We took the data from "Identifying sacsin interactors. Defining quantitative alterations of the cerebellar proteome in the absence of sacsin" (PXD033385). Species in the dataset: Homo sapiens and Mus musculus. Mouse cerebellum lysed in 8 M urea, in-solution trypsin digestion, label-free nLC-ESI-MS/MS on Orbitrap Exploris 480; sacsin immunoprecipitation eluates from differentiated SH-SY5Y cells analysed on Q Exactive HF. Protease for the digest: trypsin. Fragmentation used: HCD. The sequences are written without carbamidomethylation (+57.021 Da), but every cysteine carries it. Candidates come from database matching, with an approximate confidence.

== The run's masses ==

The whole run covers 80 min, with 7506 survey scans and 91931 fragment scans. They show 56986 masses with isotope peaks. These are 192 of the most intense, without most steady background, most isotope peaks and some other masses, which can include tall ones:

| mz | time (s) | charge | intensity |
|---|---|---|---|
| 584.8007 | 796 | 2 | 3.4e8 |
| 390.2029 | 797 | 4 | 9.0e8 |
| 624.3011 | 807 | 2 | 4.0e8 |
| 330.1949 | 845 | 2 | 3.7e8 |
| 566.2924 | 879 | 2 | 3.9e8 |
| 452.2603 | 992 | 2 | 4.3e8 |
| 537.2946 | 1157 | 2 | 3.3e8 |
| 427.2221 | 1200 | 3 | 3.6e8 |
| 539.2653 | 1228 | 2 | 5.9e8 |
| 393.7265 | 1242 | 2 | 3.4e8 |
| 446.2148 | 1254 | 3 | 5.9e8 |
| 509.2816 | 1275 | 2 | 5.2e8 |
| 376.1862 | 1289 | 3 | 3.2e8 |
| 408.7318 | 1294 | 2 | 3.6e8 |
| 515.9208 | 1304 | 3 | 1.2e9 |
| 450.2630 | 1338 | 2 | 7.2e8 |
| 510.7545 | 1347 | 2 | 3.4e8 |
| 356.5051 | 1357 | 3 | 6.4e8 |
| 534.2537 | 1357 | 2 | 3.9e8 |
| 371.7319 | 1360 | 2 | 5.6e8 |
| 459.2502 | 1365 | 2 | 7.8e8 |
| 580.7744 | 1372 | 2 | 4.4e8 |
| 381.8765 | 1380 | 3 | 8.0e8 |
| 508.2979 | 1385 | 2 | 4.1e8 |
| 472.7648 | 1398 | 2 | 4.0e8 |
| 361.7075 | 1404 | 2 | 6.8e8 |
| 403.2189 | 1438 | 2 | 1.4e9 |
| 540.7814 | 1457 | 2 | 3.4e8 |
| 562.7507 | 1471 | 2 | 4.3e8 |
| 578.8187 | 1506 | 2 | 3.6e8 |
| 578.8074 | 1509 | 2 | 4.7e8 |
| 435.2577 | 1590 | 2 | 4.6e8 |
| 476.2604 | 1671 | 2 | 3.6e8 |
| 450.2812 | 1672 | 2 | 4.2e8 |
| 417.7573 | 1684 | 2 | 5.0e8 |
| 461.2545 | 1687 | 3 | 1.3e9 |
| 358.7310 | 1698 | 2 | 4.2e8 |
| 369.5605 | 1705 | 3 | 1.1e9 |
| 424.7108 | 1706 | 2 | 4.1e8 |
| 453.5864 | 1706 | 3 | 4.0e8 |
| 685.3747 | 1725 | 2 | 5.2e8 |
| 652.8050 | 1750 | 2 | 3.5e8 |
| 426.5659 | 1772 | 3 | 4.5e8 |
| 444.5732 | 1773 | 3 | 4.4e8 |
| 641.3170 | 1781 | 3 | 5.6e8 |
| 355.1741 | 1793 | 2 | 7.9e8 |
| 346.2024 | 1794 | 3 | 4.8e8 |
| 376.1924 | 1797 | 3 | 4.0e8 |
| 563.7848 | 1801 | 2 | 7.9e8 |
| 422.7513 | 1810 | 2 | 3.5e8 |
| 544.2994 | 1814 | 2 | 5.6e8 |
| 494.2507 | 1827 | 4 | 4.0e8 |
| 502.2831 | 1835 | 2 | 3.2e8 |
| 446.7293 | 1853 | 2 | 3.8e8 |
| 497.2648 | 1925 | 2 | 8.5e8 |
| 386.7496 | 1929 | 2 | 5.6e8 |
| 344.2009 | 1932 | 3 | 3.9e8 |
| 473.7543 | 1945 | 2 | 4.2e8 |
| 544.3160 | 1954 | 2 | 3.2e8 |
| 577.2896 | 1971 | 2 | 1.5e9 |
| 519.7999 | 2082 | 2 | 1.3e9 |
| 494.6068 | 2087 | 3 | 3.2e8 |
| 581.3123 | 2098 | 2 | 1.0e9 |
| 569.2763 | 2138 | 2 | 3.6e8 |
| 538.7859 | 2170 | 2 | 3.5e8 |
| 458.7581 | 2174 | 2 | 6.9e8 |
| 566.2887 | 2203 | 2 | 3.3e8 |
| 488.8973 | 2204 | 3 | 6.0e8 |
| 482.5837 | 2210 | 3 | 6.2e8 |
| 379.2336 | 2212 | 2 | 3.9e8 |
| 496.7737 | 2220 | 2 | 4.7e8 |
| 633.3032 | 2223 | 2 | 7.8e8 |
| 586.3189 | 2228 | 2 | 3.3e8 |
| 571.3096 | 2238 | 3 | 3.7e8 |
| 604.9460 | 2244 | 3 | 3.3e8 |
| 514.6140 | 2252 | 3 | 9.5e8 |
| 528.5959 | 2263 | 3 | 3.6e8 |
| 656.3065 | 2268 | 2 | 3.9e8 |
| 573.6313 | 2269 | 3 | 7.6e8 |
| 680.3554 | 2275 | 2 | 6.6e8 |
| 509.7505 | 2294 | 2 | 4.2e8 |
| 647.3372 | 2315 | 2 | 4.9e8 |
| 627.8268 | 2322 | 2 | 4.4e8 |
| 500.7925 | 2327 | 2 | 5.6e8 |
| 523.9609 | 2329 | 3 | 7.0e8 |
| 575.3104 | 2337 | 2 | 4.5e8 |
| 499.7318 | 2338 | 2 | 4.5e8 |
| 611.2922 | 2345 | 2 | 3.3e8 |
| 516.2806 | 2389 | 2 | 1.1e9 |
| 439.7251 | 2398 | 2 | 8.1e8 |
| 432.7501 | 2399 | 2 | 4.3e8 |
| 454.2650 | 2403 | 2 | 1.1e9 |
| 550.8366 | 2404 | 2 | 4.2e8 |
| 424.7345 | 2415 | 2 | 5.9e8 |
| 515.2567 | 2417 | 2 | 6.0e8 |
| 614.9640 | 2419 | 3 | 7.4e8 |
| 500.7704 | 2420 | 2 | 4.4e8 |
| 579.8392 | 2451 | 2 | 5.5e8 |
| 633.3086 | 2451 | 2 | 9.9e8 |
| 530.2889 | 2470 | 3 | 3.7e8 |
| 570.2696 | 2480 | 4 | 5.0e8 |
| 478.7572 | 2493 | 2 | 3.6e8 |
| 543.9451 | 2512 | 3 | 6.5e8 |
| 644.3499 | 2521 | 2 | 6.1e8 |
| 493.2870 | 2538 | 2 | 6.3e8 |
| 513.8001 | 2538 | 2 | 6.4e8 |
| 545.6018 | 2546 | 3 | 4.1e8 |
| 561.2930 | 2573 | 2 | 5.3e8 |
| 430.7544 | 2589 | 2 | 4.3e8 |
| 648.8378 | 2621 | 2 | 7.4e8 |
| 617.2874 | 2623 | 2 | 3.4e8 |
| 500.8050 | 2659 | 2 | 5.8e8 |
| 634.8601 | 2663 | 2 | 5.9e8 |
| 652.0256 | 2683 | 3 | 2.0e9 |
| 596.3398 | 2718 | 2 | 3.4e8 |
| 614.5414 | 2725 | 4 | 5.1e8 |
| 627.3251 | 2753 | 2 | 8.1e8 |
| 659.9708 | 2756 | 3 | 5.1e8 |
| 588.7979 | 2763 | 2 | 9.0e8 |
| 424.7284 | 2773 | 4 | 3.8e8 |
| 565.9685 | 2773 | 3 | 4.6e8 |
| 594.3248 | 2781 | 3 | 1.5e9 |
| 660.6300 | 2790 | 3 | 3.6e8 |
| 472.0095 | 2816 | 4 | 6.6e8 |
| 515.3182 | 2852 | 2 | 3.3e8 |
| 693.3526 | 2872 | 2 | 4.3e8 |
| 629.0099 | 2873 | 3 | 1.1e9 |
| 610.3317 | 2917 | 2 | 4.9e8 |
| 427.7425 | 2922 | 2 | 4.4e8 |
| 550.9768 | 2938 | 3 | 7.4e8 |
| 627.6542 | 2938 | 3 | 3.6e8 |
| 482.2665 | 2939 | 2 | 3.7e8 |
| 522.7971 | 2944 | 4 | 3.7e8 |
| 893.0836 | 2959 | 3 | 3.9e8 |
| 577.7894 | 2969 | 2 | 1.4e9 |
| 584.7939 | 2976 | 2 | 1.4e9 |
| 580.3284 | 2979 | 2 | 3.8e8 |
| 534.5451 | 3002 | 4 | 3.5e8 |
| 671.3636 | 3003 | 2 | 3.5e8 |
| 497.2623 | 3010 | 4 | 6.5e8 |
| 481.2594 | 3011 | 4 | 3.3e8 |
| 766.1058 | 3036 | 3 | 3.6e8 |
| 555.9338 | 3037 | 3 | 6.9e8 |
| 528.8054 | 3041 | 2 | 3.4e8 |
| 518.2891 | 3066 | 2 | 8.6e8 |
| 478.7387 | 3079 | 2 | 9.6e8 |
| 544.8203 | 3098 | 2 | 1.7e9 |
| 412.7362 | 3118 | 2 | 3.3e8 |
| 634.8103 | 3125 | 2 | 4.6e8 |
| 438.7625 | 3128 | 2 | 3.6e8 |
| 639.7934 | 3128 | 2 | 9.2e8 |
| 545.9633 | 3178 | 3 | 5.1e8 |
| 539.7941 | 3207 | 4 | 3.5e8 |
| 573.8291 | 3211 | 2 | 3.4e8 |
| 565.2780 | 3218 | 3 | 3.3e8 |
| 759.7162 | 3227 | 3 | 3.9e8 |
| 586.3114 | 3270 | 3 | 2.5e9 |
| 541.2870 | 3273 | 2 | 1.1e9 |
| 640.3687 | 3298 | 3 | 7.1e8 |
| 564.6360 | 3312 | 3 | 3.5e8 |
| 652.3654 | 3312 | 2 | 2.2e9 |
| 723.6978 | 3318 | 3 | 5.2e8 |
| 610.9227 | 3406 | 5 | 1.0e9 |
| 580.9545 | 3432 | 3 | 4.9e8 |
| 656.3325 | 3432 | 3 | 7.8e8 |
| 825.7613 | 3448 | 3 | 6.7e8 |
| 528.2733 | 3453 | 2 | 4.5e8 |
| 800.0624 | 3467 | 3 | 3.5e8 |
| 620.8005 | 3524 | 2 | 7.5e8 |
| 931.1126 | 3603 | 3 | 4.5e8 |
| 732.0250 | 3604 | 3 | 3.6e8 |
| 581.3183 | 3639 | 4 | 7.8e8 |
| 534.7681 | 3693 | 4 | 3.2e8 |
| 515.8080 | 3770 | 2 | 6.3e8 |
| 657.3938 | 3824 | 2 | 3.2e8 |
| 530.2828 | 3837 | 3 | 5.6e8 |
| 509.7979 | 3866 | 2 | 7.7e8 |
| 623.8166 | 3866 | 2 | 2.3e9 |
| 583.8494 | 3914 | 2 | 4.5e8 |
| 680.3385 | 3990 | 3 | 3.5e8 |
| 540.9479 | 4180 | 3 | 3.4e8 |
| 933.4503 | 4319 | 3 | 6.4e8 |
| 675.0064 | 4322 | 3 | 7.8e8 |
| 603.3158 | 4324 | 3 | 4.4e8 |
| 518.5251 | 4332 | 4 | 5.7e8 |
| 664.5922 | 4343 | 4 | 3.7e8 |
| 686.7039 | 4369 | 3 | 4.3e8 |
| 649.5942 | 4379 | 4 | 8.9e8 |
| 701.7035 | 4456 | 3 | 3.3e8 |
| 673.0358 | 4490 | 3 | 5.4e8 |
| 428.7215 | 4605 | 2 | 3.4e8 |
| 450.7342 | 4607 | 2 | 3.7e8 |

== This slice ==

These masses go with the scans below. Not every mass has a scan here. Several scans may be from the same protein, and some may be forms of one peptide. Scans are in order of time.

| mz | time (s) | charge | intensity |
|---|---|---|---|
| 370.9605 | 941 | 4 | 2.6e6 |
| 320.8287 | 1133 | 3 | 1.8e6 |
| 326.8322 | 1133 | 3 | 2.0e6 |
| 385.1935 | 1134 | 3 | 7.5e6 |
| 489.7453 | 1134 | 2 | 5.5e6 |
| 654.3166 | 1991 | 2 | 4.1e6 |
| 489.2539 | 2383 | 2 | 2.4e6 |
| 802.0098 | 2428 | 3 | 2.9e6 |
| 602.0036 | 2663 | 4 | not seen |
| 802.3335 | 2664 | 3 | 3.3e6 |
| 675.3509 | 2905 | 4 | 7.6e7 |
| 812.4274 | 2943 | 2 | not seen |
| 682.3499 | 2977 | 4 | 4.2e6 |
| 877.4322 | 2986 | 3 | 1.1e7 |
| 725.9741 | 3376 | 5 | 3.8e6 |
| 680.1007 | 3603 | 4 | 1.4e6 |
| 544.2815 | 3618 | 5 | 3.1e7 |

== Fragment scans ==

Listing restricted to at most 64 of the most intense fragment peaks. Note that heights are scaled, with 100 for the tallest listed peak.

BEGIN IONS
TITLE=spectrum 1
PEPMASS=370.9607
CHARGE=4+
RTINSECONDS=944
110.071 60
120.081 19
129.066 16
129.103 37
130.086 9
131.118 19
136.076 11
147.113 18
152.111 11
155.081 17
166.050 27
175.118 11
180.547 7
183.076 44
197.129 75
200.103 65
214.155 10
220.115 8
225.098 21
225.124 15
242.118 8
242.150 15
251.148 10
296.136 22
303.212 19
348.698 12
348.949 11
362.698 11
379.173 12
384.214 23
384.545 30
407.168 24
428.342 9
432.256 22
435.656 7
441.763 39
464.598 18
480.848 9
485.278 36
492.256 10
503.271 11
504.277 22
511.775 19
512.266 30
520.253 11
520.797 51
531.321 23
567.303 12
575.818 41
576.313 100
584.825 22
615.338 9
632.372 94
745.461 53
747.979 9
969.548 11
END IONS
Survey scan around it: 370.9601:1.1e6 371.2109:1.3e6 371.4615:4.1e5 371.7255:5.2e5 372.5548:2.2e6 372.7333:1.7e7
Fragment assignments: 147.113 = y1+ +K, 303.212 = y2+ +R, 152.111 = y2++, 432.256 = y3+ +E, 531.321 = y4+ +V, 632.372 = y5+ +T, 745.461 = y6+ +I, 441.763 = y7++ +H, 969.548 = y8+ +S, 485.278 = y8++, 520.797 = y9++ +A, 584.825 = y10++ +Q, 200.103 = b2+ +AQ, 129.103 = y1-H2O+, 130.086 = y1-NH3+, 575.818 = y10-H2O++, 576.313 = y10-NH3++, 183.076 = b2-NH3+, 214.155 = int(QI-CO), 225.098 = int(SH), 242.150 = int(QI), 296.136 = int(ASH), 110.071 = immonium H
Candidate sequences:
1) AQIQASHITVERK (confidence 0.99)

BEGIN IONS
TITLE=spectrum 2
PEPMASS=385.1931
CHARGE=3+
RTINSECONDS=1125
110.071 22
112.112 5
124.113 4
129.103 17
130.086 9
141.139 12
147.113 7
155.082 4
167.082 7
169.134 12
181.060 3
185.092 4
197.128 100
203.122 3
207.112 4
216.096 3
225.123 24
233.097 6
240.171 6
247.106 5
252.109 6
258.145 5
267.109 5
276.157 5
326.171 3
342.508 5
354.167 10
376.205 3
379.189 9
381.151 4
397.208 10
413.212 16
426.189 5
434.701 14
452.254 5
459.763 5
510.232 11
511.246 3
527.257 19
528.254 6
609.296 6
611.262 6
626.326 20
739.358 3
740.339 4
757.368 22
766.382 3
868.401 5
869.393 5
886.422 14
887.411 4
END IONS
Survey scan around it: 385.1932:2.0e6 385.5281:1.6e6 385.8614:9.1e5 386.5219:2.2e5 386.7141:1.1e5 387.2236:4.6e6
Fragment assignments: 147.113 = y1+ +K, 276.157 = y2+ +E, 413.212 = y3+ +H, 207.112 = y3++, 527.257 = y4+ +N, 626.326 = y5+ +V, 757.368 = y6+ +M, 379.189 = y6++, 886.422 = y7+ +E, 155.082 = b2+ +AT(-h2o), 397.208 = b4+ +LE, 528.254 = b5+ +M, 129.103 = y1-H2O+, 130.086 = y1-NH3+, 258.145 = y2-H2O+, 739.358 = y6-H2O+, 740.339 = y6-NH3+, 868.401 = y7-H2O+, 869.393 = y7-NH3+, 434.701 = y7-H2O++, 510.232 = b5-H2O+, 240.171 = a3+, 169.134 = int(T(-h2o)L-CO), 197.128 = int(T(-h2o)L), 252.109 = int(NH), 267.109 = int(HE), 326.171 = int(T(-h2o)LE), 381.151 = int(NHE), 110.071 = immonium H
Candidate sequences:
1) AT(-h2o)LEMVNHEK (confidence 0.55)
2) ATLE(-h2o)MVNHEK (confidence 0.35)
These differ only in where the modification sits.

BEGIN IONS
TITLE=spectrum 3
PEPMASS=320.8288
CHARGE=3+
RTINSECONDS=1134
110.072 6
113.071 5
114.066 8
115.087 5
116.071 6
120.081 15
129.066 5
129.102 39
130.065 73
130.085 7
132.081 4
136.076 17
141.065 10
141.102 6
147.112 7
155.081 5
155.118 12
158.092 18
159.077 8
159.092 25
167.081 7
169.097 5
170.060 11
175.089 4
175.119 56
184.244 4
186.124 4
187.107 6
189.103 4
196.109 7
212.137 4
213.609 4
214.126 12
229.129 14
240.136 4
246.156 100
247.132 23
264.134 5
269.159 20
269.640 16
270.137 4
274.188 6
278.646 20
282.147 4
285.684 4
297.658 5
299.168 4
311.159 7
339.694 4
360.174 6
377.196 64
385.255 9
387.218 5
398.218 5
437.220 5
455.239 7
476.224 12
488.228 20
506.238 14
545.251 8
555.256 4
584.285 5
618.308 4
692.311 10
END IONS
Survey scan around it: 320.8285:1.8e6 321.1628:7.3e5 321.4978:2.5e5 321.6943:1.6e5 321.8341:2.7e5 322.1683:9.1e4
Fragment assignments: 175.119 = y1+ +R, 246.156 = y2+ +A, 377.196 = y3+ +M, 189.103 = y3++, 506.238 = y4+ +E, 692.311 = y5+ +W, 141.065 = b2+ +GT(-h2o), 269.159 = b3+ +K, 455.239 = b4+ +W, 584.285 = b5+ +E, 158.092 = y1-NH3+, 229.129 = y2-NH3+, 488.228 = y4-H2O+, 113.071 = a2+, 212.137 = int(T(-h2o)K), 398.218 = int(T(-h2o)KW), 159.092 = immonium W
Candidate sequences:
1) GT(-h2o)KWEMAR (confidence 0.80)

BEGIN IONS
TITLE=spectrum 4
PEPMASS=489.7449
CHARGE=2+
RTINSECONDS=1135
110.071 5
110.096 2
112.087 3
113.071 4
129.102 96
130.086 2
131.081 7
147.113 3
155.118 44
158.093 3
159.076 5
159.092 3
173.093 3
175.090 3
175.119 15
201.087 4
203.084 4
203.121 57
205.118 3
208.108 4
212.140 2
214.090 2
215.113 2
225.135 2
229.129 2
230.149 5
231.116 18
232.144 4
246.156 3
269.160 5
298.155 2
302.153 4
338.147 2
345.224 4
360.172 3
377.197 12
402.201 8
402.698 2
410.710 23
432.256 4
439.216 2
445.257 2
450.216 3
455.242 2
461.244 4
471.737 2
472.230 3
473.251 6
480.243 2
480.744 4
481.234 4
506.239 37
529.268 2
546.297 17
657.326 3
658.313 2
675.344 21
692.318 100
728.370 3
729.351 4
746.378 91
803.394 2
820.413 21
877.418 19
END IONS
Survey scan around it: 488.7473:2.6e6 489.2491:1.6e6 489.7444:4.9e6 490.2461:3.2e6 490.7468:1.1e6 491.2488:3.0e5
Fragment assignments: 175.119 = y1+ +R, 246.156 = y2+ +A, 377.197 = y3+ +M, 506.239 = y4+ +E, 692.318 = y5+ +W, 820.413 = y6+ +K, 410.710 = y6++, 159.076 = b2+ +GT, 473.251 = b4+ +KW, 158.093 = y1-NH3+, 229.129 = y2-NH3+, 360.172 = y3-NH3+, 338.147 = y5-NH3++, 803.394 = y6-NH3+, 402.201 = y6-NH3++, 269.160 = b3-H2O+, 455.242 = b4-H2O+, 131.081 = a2+, 445.257 = a4+, 480.744 = p-H2O++, 481.234 = p-NH3++, 112.087 = immonium R-NH3, 159.092 = immonium W
Candidate sequences:
1) GTKWEMAR (confidence 0.99)

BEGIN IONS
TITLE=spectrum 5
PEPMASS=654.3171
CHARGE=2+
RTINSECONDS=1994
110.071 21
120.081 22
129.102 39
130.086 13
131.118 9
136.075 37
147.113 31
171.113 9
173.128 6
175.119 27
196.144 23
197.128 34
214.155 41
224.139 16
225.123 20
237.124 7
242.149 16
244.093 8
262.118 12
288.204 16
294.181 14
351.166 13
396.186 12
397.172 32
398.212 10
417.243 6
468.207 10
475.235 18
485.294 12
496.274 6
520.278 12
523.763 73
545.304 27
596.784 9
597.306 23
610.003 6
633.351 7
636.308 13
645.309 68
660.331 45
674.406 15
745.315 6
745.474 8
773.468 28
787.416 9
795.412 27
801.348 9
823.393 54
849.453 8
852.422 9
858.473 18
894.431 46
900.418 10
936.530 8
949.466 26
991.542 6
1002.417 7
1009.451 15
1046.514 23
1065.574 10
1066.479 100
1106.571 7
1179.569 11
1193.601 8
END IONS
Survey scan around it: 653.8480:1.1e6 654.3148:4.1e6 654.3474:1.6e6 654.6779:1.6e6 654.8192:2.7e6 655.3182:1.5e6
Fragment assignments: 175.119 = y1+ +R, 288.204 = y2+ +I, 417.243 = y3+ +E, 545.304 = y4+ +Q, 660.331 = y5+ +D, 823.393 = y6+ +Y, 894.431 = y7+ +A, 1009.451 = y8+ +D, 1066.479 = y9+ +G, 1179.569 = y10+ +L, 242.149 = b2+ +QL, 224.139 = b2-H2O+, 225.123 = b2-NH3+, 396.186 = b4-H2O+, 397.172 = b4-NH3+, 468.207 = b5-NH3+, 745.315 = b7-H2O+, 1002.417 = b9-H2O+, 214.155 = a2+, 645.309 = p-H2O++, 171.113 = int(LG), 244.093 = int(DQ), 136.075 = immonium Y
Candidate sequences:
1) QLGDAYDQEIR (confidence 0.99)

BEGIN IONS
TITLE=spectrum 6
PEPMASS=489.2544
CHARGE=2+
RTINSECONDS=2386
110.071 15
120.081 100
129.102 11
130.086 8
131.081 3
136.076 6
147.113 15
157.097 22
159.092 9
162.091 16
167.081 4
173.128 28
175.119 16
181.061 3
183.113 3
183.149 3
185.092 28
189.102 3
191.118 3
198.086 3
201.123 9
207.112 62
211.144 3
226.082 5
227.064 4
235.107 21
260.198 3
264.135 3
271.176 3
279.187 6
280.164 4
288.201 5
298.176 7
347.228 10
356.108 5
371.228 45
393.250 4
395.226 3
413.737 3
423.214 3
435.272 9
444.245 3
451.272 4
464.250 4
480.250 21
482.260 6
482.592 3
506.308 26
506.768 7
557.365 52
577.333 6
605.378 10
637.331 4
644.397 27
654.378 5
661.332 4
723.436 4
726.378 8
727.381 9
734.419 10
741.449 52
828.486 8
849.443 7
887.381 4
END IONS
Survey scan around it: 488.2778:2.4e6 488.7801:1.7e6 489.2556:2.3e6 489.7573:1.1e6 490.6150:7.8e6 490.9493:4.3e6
Fragment assignments: 175.119 = y1+ +R, 288.201 = y2+ +L, 435.272 = y3+ +F, 506.308 = y4+ +A, 605.378 = y5+ +V, 734.419 = y6+ +E, 849.443 = y7+ +D, 271.176 = y2-NH3+, 226.082 = b2-H2O+, 227.064 = b2-NH3+, 356.108 = b3-NH3+, 480.250 = p-H2O++, 120.081 = immonium F
Candidate sequences:
1) QDEVAFLR (confidence 0.99)

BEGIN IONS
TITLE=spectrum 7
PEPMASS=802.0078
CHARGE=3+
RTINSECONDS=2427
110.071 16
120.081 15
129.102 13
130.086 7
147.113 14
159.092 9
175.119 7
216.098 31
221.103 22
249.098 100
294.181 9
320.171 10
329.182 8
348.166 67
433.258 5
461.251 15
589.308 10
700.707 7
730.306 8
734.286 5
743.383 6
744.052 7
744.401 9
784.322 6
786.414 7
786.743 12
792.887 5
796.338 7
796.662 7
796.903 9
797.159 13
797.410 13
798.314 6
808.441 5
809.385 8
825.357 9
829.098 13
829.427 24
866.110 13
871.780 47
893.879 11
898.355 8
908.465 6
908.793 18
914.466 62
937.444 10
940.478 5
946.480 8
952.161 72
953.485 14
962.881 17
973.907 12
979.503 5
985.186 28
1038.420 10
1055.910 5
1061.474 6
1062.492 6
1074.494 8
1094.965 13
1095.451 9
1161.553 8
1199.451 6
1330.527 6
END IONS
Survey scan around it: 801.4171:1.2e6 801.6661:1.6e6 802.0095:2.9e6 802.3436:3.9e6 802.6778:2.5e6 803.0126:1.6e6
Fragment assignments: 147.113 = y1+ +K, 294.181 = y2+ +F, 809.385 = y6+, 937.444 = y7+ +Q, 1074.494 = y8+ +H, 825.357 = y13++, 893.879 = y14++ +H, 973.907 = y15++ +C, 1038.420 = y16++ +E, 1094.965 = y17++ +L, 730.306 = y17+++, 216.098 = b2+ +SQ, 329.182 = b3+ +L, 1199.451 = b10+, 1330.527 = b11+ +M, 734.286 = b12++ +H, 798.314 = b13++ +Q, 898.355 = b15++ +AE, 962.881 = b16++ +E, 1055.910 = b17++ +W, 129.102 = y1-H2O+, 130.086 = y1-NH3+, 796.338 = p-NH3+++, 110.071 = immonium H, 120.081 = immonium F, 159.092 = immonium W
Candidate sequences:
1) SQLECHSDQNMHQAEEWFK (confidence 0.99)

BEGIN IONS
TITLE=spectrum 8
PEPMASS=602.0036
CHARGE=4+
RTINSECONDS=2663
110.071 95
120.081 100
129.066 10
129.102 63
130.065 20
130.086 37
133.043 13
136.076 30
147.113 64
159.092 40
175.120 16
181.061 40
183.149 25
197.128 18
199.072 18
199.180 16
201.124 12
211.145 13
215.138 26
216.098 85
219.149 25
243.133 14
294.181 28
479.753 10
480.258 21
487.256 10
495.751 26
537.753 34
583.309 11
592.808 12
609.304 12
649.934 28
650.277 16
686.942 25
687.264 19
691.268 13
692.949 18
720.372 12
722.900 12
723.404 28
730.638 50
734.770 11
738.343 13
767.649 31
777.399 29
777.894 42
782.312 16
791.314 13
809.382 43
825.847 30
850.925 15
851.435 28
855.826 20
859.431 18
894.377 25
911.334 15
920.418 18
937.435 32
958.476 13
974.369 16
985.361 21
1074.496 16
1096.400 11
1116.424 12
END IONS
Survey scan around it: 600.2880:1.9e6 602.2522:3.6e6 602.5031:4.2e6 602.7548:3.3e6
Relative to scan 7, this peptide measures about 0.98 Da heavier. Recurring here: that scan's b2+, y1+, y2+, y6+, y7+ and y8+. Moved by the same mass, divided by the ion's charge: scan 7's b12++ to 734.770, y13++ to 825.847, y14++ to 894.377, y17+++ to 730.638.
Fragment assignments: 147.113 = y1+ +K, 294.181 = y2+ +F, 480.258 = y3+ +W, 609.304 = y4+ +E, 738.343 = y5+ +E, 809.382 = y6+ +A, 937.435 = y7+ +Q, 1074.496 = y8+ +H, 537.753 = y8++, 825.847 = y13++, 894.377 = y14++ +H, 649.934 = y15+++ +C, 692.949 = y16+++ +E, 730.638 = y17+++ +L, 216.098 = b2+ +SQ, 734.770 = b12++, 129.102 = y1-H2O+, 130.086 = y1-NH3+, 920.418 = y7-NH3+, 199.072 = b2-NH3+, 215.138 = int(LE-CO), 243.133 = int(LE), 110.071 = immonium H, 120.081 = immonium F, 133.043 = immonium C(cam), 159.092 = immonium W
Candidate sequences:
1) SQLECHSDQN(deam)MHQAEEWFK (confidence 0.65)
2) SQLECHSDQ(deam)NMHQAEEWFK (confidence 0.25)
These differ only in where the modification sits.

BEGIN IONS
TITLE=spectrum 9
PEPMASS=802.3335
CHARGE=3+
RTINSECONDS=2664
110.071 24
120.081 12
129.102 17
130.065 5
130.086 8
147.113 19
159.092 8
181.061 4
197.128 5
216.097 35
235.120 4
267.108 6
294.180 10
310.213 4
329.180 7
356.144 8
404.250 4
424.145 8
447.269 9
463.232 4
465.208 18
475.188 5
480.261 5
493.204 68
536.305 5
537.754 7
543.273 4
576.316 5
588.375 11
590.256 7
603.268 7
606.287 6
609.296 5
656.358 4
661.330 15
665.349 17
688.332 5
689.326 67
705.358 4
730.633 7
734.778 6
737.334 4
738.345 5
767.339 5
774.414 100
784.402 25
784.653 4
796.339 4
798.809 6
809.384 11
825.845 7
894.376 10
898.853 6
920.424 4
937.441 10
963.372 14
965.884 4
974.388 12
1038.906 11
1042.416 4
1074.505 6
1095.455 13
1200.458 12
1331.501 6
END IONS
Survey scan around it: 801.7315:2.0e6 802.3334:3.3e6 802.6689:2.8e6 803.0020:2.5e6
Compared with scan 7, this peptide measures about 0.98 Da heavier. The peaks in common include scan 7's b2+, b3+, y1+, y2+, y6+, y7+ and y8+. Shifted by that mass, divided by the ion's charge: that scan's b11+ to 1331.501, b12++ to 734.778, b13++ to 798.809, b15++ to 898.853, b16++ to 963.372.
Fragment assignments: 147.113 = y1+ +K, 294.180 = y2+ +F, 480.261 = y3+ +W, 609.296 = y4+ +E, 738.345 = y5+ +E, 809.384 = y6+ +A, 937.441 = y7+ +Q, 1074.505 = y8+ +H, 537.754 = y8++, 603.268 = y9++ +M, 825.845 = y13++, 894.376 = y14++ +H, 974.388 = y15++ +C, 1038.906 = y16++ +E, 1095.455 = y17++ +L, 730.633 = y17+++, 216.097 = b2+ +SQ, 329.180 = b3+ +L, 1200.458 = b10+, 1331.501 = b11+ +M, 734.778 = b12++ +H, 798.809 = b13++ +Q, 898.853 = b15++ +AE, 963.372 = b16++ +E, 129.102 = y1-H2O+, 130.086 = y1-NH3+, 463.232 = y3-NH3+, 920.424 = y7-NH3+, 965.884 = y15-NH3++, 796.339 = p-H2O+++, 110.071 = immonium H, 120.081 = immonium F, 159.092 = immonium W
Candidate sequences:
1) SQLECHSDQN(deam)MHQAEEWFK (confidence 0.85)
2) SQLECHSDQ(deam)NMHQAEEWFK (confidence 0.10)
These differ only in where the modification sits.

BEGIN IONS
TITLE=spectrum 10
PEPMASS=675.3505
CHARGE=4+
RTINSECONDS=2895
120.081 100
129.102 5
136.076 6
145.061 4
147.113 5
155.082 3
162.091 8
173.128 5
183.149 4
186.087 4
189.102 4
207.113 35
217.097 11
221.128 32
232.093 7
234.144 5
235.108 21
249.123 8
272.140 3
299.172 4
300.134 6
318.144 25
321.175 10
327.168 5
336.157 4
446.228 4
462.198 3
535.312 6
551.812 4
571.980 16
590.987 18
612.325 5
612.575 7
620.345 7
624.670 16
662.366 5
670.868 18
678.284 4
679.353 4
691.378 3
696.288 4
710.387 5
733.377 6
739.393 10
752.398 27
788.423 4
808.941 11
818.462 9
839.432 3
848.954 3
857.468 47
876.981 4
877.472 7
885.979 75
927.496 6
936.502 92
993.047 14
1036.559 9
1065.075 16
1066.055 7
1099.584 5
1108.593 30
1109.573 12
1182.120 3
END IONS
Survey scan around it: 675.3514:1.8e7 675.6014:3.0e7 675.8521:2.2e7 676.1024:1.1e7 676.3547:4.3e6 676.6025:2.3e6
Fragment assignments: 147.113 = y1+ +K, 234.144 = y2+ +S, 321.175 = y3+ +S, 535.312 = y5+ +TI, 818.462 = y8+ +PSV, 551.812 = y10++ +RQ, 620.345 = y11++ +H, 670.868 = y12++ +T, 752.398 = y13++ +Y, 808.941 = y14++ +L, 857.468 = y15++ +P, 571.980 = y15+++, 885.979 = y16++ +G, 590.987 = y16+++, 936.502 = y17++ +T, 624.670 = y17+++, 993.047 = y18++ +I, 662.366 = y18+++, 1036.559 = y19++ +S, 691.378 = y19+++, 1065.075 = y20++ +G, 710.387 = y20+++, 1108.593 = y21++ +S, 739.393 = y21+++, 1182.120 = y22++ +F, 788.423 = y22+++, 235.108 = b2+ +FS, 336.157 = b3+ +T, 129.102 = y1-H2O+, 848.954 = y15-NH3++, 876.981 = y16-H2O++, 877.472 = y16-NH3++, 927.496 = y17-H2O++, 1099.584 = y21-H2O++, 217.097 = b2-H2O+, 318.144 = b3-H2O+, 207.113 = a2+, 145.061 = int(SG), 155.082 = int(GP), 221.128 = int(TF-CO), 232.093 = int(SGS), 249.123 = int(TF), 120.081 = immonium F, 136.076 = immonium Y
Candidate sequences:
1) FSTFSGSITGPLYTHRQPSVTISSK (confidence 0.99)

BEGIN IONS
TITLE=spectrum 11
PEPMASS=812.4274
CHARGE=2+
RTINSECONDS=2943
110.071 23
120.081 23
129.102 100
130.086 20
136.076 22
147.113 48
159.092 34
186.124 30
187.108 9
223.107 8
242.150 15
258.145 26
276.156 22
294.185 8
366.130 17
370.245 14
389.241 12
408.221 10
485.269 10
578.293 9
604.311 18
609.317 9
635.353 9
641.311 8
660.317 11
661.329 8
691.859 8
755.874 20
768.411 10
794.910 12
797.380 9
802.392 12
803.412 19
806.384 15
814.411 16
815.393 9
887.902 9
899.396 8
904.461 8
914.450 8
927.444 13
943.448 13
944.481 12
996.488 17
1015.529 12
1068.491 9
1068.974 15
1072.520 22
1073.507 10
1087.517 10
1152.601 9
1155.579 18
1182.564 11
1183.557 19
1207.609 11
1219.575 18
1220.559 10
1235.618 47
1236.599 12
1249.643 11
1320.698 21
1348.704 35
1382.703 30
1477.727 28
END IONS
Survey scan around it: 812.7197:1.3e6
Fragment assignments: 147.113 = y1+ +K, 276.156 = y2+ +E, 389.241 = y3+ +I, 609.317 = y5+ +GY, 1382.703 = y12+, 691.859 = y12++, 755.874 = y13++ +Q, 242.150 = b2+ +LQ, 944.481 = b8+, 1015.529 = b9+ +A, 1235.618 = b11+ +GY, 1348.704 = b12+ +I, 1477.727 = b13+ +E, 129.102 = y1-H2O+, 130.086 = y1-NH3+, 258.145 = y2-H2O+, 1320.698 = a12+, 803.412 = p-H2O++, 120.081 = immonium F, 136.076 = immonium Y
Candidate sequences:
1) LQGLNDRFAGYIEK (confidence 0.99)

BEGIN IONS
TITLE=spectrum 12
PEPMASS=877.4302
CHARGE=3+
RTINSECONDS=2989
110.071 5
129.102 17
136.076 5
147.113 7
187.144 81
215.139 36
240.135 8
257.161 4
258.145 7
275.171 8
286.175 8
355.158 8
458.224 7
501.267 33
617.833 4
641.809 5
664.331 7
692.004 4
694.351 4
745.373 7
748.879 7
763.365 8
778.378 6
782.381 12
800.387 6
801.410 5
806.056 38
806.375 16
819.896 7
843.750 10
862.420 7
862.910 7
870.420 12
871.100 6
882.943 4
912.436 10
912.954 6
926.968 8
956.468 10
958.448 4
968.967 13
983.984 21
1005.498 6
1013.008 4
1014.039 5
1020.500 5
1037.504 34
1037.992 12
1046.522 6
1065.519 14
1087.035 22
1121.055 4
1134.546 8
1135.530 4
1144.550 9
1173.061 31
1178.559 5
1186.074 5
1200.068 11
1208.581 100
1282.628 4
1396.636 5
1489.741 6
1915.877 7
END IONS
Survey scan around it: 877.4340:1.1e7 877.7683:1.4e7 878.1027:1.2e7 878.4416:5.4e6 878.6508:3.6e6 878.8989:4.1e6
Fragment assignments: 147.113 = y1+ +K, 275.171 = y2+ +Q, 501.267 = y4+ +PE, 664.331 = y5+ +Y, 778.378 = y6+ +N, 1005.498 = y8+ +NL, 1134.546 = y9+ +E, 1396.636 = y11+ +FD, 912.436 = y15++, 968.967 = y16++ +I, 1037.504 = y17++ +H, 1087.035 = y18++ +V, 1144.550 = y19++ +D, 1173.061 = y20++ +G, 782.381 = y20+++, 1208.581 = y21++ +A, 806.056 = y21+++, 843.750 = y22+++ +L, 215.139 = b2+ +TL, 286.175 = b3+ +A, 458.224 = b5+ +GD, 694.351 = b7+ +VH, 617.833 = b12++, 748.879 = b14++ +FD, 870.420 = b16++ +EN, 926.968 = b17++ +L, 983.984 = b18++ +N, 1065.519 = b19++ +Y, 1178.559 = b21++ +PE, 129.102 = y1-H2O+, 257.161 = y2-H2O+, 258.145 = y2-NH3+, 1200.068 = y21-NH3++, 187.144 = a2+, 355.158 = int(PEQ), 110.071 = immonium H, 136.076 = immonium Y
Candidate sequences:
1) TLAGDVHIVRGDFDENLNYPEQK (confidence 0.99)

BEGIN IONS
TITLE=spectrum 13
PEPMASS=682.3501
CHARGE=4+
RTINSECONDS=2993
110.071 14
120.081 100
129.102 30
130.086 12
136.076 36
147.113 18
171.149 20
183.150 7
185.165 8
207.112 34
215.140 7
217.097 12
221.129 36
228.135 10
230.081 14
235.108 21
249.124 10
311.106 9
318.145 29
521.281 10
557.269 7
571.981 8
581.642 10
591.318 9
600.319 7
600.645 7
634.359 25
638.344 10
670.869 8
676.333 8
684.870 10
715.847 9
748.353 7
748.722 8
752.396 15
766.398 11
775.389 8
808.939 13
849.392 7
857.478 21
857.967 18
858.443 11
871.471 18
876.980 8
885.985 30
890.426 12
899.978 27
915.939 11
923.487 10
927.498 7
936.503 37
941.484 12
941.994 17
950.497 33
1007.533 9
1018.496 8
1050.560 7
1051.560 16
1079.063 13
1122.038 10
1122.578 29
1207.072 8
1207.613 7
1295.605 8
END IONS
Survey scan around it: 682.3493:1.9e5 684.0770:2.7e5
Fragment assignments: 147.113 = y1+ +K, 670.869 = y12++, 752.396 = y13++ +Y, 808.939 = y14++ +L, 857.478 = y15++ +P, 571.981 = y15+++, 885.985 = y16++ +G, 936.503 = y17++ +T, 1050.560 = y19++ +S(fo)I, 1079.063 = y20++ +G, 1122.578 = y21++ +S, 748.722 = y21+++, 235.108 = b2+ +FS, 129.102 = y1-H2O+, 130.086 = y1-NH3+, 876.980 = y16-H2O++, 927.498 = y17-H2O++, 217.097 = b2-H2O+, 318.145 = b3-H2O+, 207.112 = a2+, 215.140 = int(IT), 221.129 = int(TF-CO), 249.124 = int(TF), 110.071 = immonium H, 120.081 = immonium F, 136.076 = immonium Y
Candidate sequences:
1) FSTFSGS(fo)ITGPLYTHRQPSVTISSK (confidence 0.25)
2) FSTFSGSIT(fo)GPLYTHRQPSVTISSK (confidence 0.05)
These differ only in where the modification sits.

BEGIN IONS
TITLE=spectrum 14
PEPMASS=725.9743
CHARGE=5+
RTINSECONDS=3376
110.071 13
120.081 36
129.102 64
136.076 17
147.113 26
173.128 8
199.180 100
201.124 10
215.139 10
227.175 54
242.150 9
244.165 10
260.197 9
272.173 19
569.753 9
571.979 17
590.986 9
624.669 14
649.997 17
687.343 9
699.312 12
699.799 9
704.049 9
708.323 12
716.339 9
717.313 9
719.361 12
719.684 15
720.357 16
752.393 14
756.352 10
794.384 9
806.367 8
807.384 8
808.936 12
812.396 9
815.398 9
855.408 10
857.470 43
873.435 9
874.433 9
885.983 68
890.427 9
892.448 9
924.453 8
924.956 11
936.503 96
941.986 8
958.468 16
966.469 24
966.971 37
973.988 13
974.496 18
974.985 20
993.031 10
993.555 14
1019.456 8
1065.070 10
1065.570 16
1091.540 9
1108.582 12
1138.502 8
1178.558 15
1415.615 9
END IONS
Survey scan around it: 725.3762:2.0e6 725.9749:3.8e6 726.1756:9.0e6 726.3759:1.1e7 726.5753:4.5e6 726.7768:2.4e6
Compared with scan 10, this peptide measures about 927.46 Da heavier. Shared peaks include scan 10's y15+++, y16++, y16+++, y17++, y17+++, y18++, y20++ and y21++.
Fragment assignments: 147.113 = y1+ +K, 752.393 = y13++, 808.936 = y14++ +L, 857.470 = y15++ +P, 571.979 = y15+++, 885.983 = y16++ +G, 590.986 = y16+++, 936.503 = y17++ +T, 624.669 = y17+++, 993.031 = y18++ +I, 1065.070 = y20++ +GS, 1108.582 = y21++ +S, 227.175 = b2+ +LL, 129.102 = y1-H2O+, 812.396 = b15-H2O++, 199.180 = a2+, 173.128 = int(SI-CO), 201.124 = int(SI), 215.139 = int(IT), 110.071 = immonium H, 120.081 = immonium F, 136.076 = immonium Y, 1065.570 = y20++ isotope
Candidate sequences:
1) LLEGEETRFSTFSGSITGPLYTHRQPSVTISSK (confidence 0.90)

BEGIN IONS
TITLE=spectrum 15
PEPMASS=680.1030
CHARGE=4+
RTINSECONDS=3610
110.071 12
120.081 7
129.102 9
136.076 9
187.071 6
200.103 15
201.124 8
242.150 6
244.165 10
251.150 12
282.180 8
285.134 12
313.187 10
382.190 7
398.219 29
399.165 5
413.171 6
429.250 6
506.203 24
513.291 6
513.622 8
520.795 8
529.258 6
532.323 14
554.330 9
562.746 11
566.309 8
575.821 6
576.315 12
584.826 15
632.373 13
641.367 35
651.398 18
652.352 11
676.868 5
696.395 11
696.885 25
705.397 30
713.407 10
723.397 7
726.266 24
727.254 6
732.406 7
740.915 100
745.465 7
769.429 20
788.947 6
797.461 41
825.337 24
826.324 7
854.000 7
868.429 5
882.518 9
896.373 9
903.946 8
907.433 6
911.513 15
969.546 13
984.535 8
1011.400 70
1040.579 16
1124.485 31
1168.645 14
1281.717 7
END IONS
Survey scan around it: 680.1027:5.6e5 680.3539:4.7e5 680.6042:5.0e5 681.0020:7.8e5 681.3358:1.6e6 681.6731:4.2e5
Compared with scan 1, the neutral mass is about 1236.57 Da heavier. The peaks in common include scan 1's y5+, y6+, y8+, y9++ and y10++.
Fragment assignments: 632.373 = y5+, 745.465 = y6+ +I, 882.518 = y7+ +H, 969.546 = y8+ +S, 1040.579 = y9+ +A, 520.795 = y9++, 1168.645 = y10+ +Q, 584.826 = y10++, 1281.717 = y11+ +I, 641.367 = y11++, 705.397 = y12++ +Q, 740.915 = y13++ +A, 797.461 = y14++ +L, 854.000 = y15++ +L, 911.513 = y16++ +D, 726.266 = b6+, 825.337 = b7+ +V, 413.171 = b7++, 896.373 = b8+ +A, 1011.400 = b9+ +D, 506.203 = b9++, 1124.485 = b10+ +L, 562.746 = b10++, 129.102 = y1-H2O+, 575.821 = y10-H2O++, 576.315 = y10-NH3++, 696.395 = y12-H2O++, 696.885 = y12-NH3++, 732.406 = y13-NH3++, 788.947 = y14-NH3++, 187.071 = int(AD), 200.103 = int(AQ), 201.124 = int(TV), 242.150 = int(QI), 251.150 = int(HI), 313.187 = int(LAQ), 110.071 = immonium H
Candidate sequences:
1) SNHEEEVADLLAQIQASHITVERK (confidence 0.99)

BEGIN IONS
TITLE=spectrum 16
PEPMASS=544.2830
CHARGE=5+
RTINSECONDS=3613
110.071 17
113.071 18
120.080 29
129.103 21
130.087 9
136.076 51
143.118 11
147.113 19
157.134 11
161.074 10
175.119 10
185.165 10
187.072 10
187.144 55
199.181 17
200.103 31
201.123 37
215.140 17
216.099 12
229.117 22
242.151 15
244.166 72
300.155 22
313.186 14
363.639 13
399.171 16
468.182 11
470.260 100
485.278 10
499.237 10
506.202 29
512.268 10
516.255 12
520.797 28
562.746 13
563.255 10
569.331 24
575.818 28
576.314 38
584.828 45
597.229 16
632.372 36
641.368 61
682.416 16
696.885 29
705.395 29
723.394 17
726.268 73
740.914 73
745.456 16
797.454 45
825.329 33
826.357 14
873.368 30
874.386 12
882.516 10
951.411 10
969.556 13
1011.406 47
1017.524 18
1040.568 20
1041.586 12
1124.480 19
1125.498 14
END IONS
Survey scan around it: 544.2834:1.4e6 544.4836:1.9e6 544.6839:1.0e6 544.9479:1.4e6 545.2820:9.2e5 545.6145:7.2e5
Same neutral mass as scan 15, at another charge and at about the same time. Shared peaks include scan 15's y8+, y9+, y9++, y10++, y11++, y12++, y13++ and y14++.
Fragment assignments: 147.113 = y1+ +K, 632.372 = y5+, 745.456 = y6+ +I, 882.516 = y7+ +H, 969.556 = y8+ +S, 485.278 = y8++, 1040.568 = y9+ +A, 520.797 = y9++, 584.828 = y10++ +Q, 641.368 = y11++ +I, 705.395 = y12++ +Q, 740.914 = y13++ +A, 797.454 = y14++ +L, 468.182 = b4+, 597.229 = b5+ +E, 726.268 = b6+ +E, 363.639 = b6++, 825.329 = b7+ +V, 1011.406 = b9+ +AD, 506.202 = b9++, 1124.480 = b10+ +L, 562.746 = b10++, 129.103 = y1-H2O+, 130.087 = y1-NH3+, 575.818 = y10-H2O++, 576.314 = y10-NH3++, 696.885 = y12-NH3++, 187.072 = int(AD), 187.144 = int(IT-CO), 200.103 = int(AQ), 201.123 = int(TV), 215.140 = int(IT), 229.117 = int(EV), 242.151 = int(QI), 300.155 = int(EVA), 313.186 = int(LAQ), 110.071 = immonium H
Candidate sequences:
1) SNHEEEVADLLAQIQASHITVERK (confidence 0.99)
Looks chimeric with: GMNTLVGYDLVPEPK, 3+, precursor 544.95. Ions: 244.166 = y2+, 470.260 = y4+, 569.331 = y5+, 682.416 = y6+, 1017.524 = y9+

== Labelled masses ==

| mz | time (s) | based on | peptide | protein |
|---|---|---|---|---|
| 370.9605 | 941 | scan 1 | AQIQASHITVERK | Nefm |
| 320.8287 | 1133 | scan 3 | GT(-h2o)KWEMAR (uncertain) | Nefm, if the peptide is right |
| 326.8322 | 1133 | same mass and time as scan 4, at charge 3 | GTKWEMAR | Nefm |
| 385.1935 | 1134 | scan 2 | AT(-h2o)LEMVNHEK (site uncertain) | Nefm |
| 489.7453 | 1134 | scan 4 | GTKWEMAR | Nefm |
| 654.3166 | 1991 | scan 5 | QLGDAYDQEIR | Nefm |
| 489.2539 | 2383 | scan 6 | QDEVAFLR | Nefm |
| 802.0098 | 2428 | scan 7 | SQLECHSDQNMHQAEEWFK | Nefm |
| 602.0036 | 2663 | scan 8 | SQLECHSDQN(deam)MHQAEEWFK (site uncertain) | Nefm |
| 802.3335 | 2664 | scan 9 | SQLECHSDQN(deam)MHQAEEWFK (site uncertain) | Nefm |
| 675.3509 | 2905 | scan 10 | FSTFSGSITGPLYTHRQPSVTISSK | Nefm |
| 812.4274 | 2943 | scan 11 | LQGLNDRFAGYIEK | Nefm |
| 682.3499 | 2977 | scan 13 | FSTFSGS(fo)ITGPLYTHRQPSVTISSK (only a guess) | Nefm, if the peptide is right |
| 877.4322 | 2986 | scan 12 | TLAGDVHIVRGDFDENLNYPEQK | Vps29 |
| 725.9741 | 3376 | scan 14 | LLEGEETRFSTFSGSITGPLYTHRQPSVTISSK | Nefm |
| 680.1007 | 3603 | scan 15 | SNHEEEVADLLAQIQASHITVERK | Nefm |
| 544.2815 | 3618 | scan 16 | SNHEEEVADLLAQIQASHITVERK | Nefm |

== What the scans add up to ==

- Scans 1, 2, 4, 5, 6, 7, 8, 9, 10, 11, 14, 15 and 16: 10 peptides of Neurofilament medium polypeptide (Nefm, P08553). These scans cover residues 103-116, 143-153, 157-166, 226-257, 273-291, 370-377 and 402-434 of its 848 residues. Scans 3 and 13 may belong here too.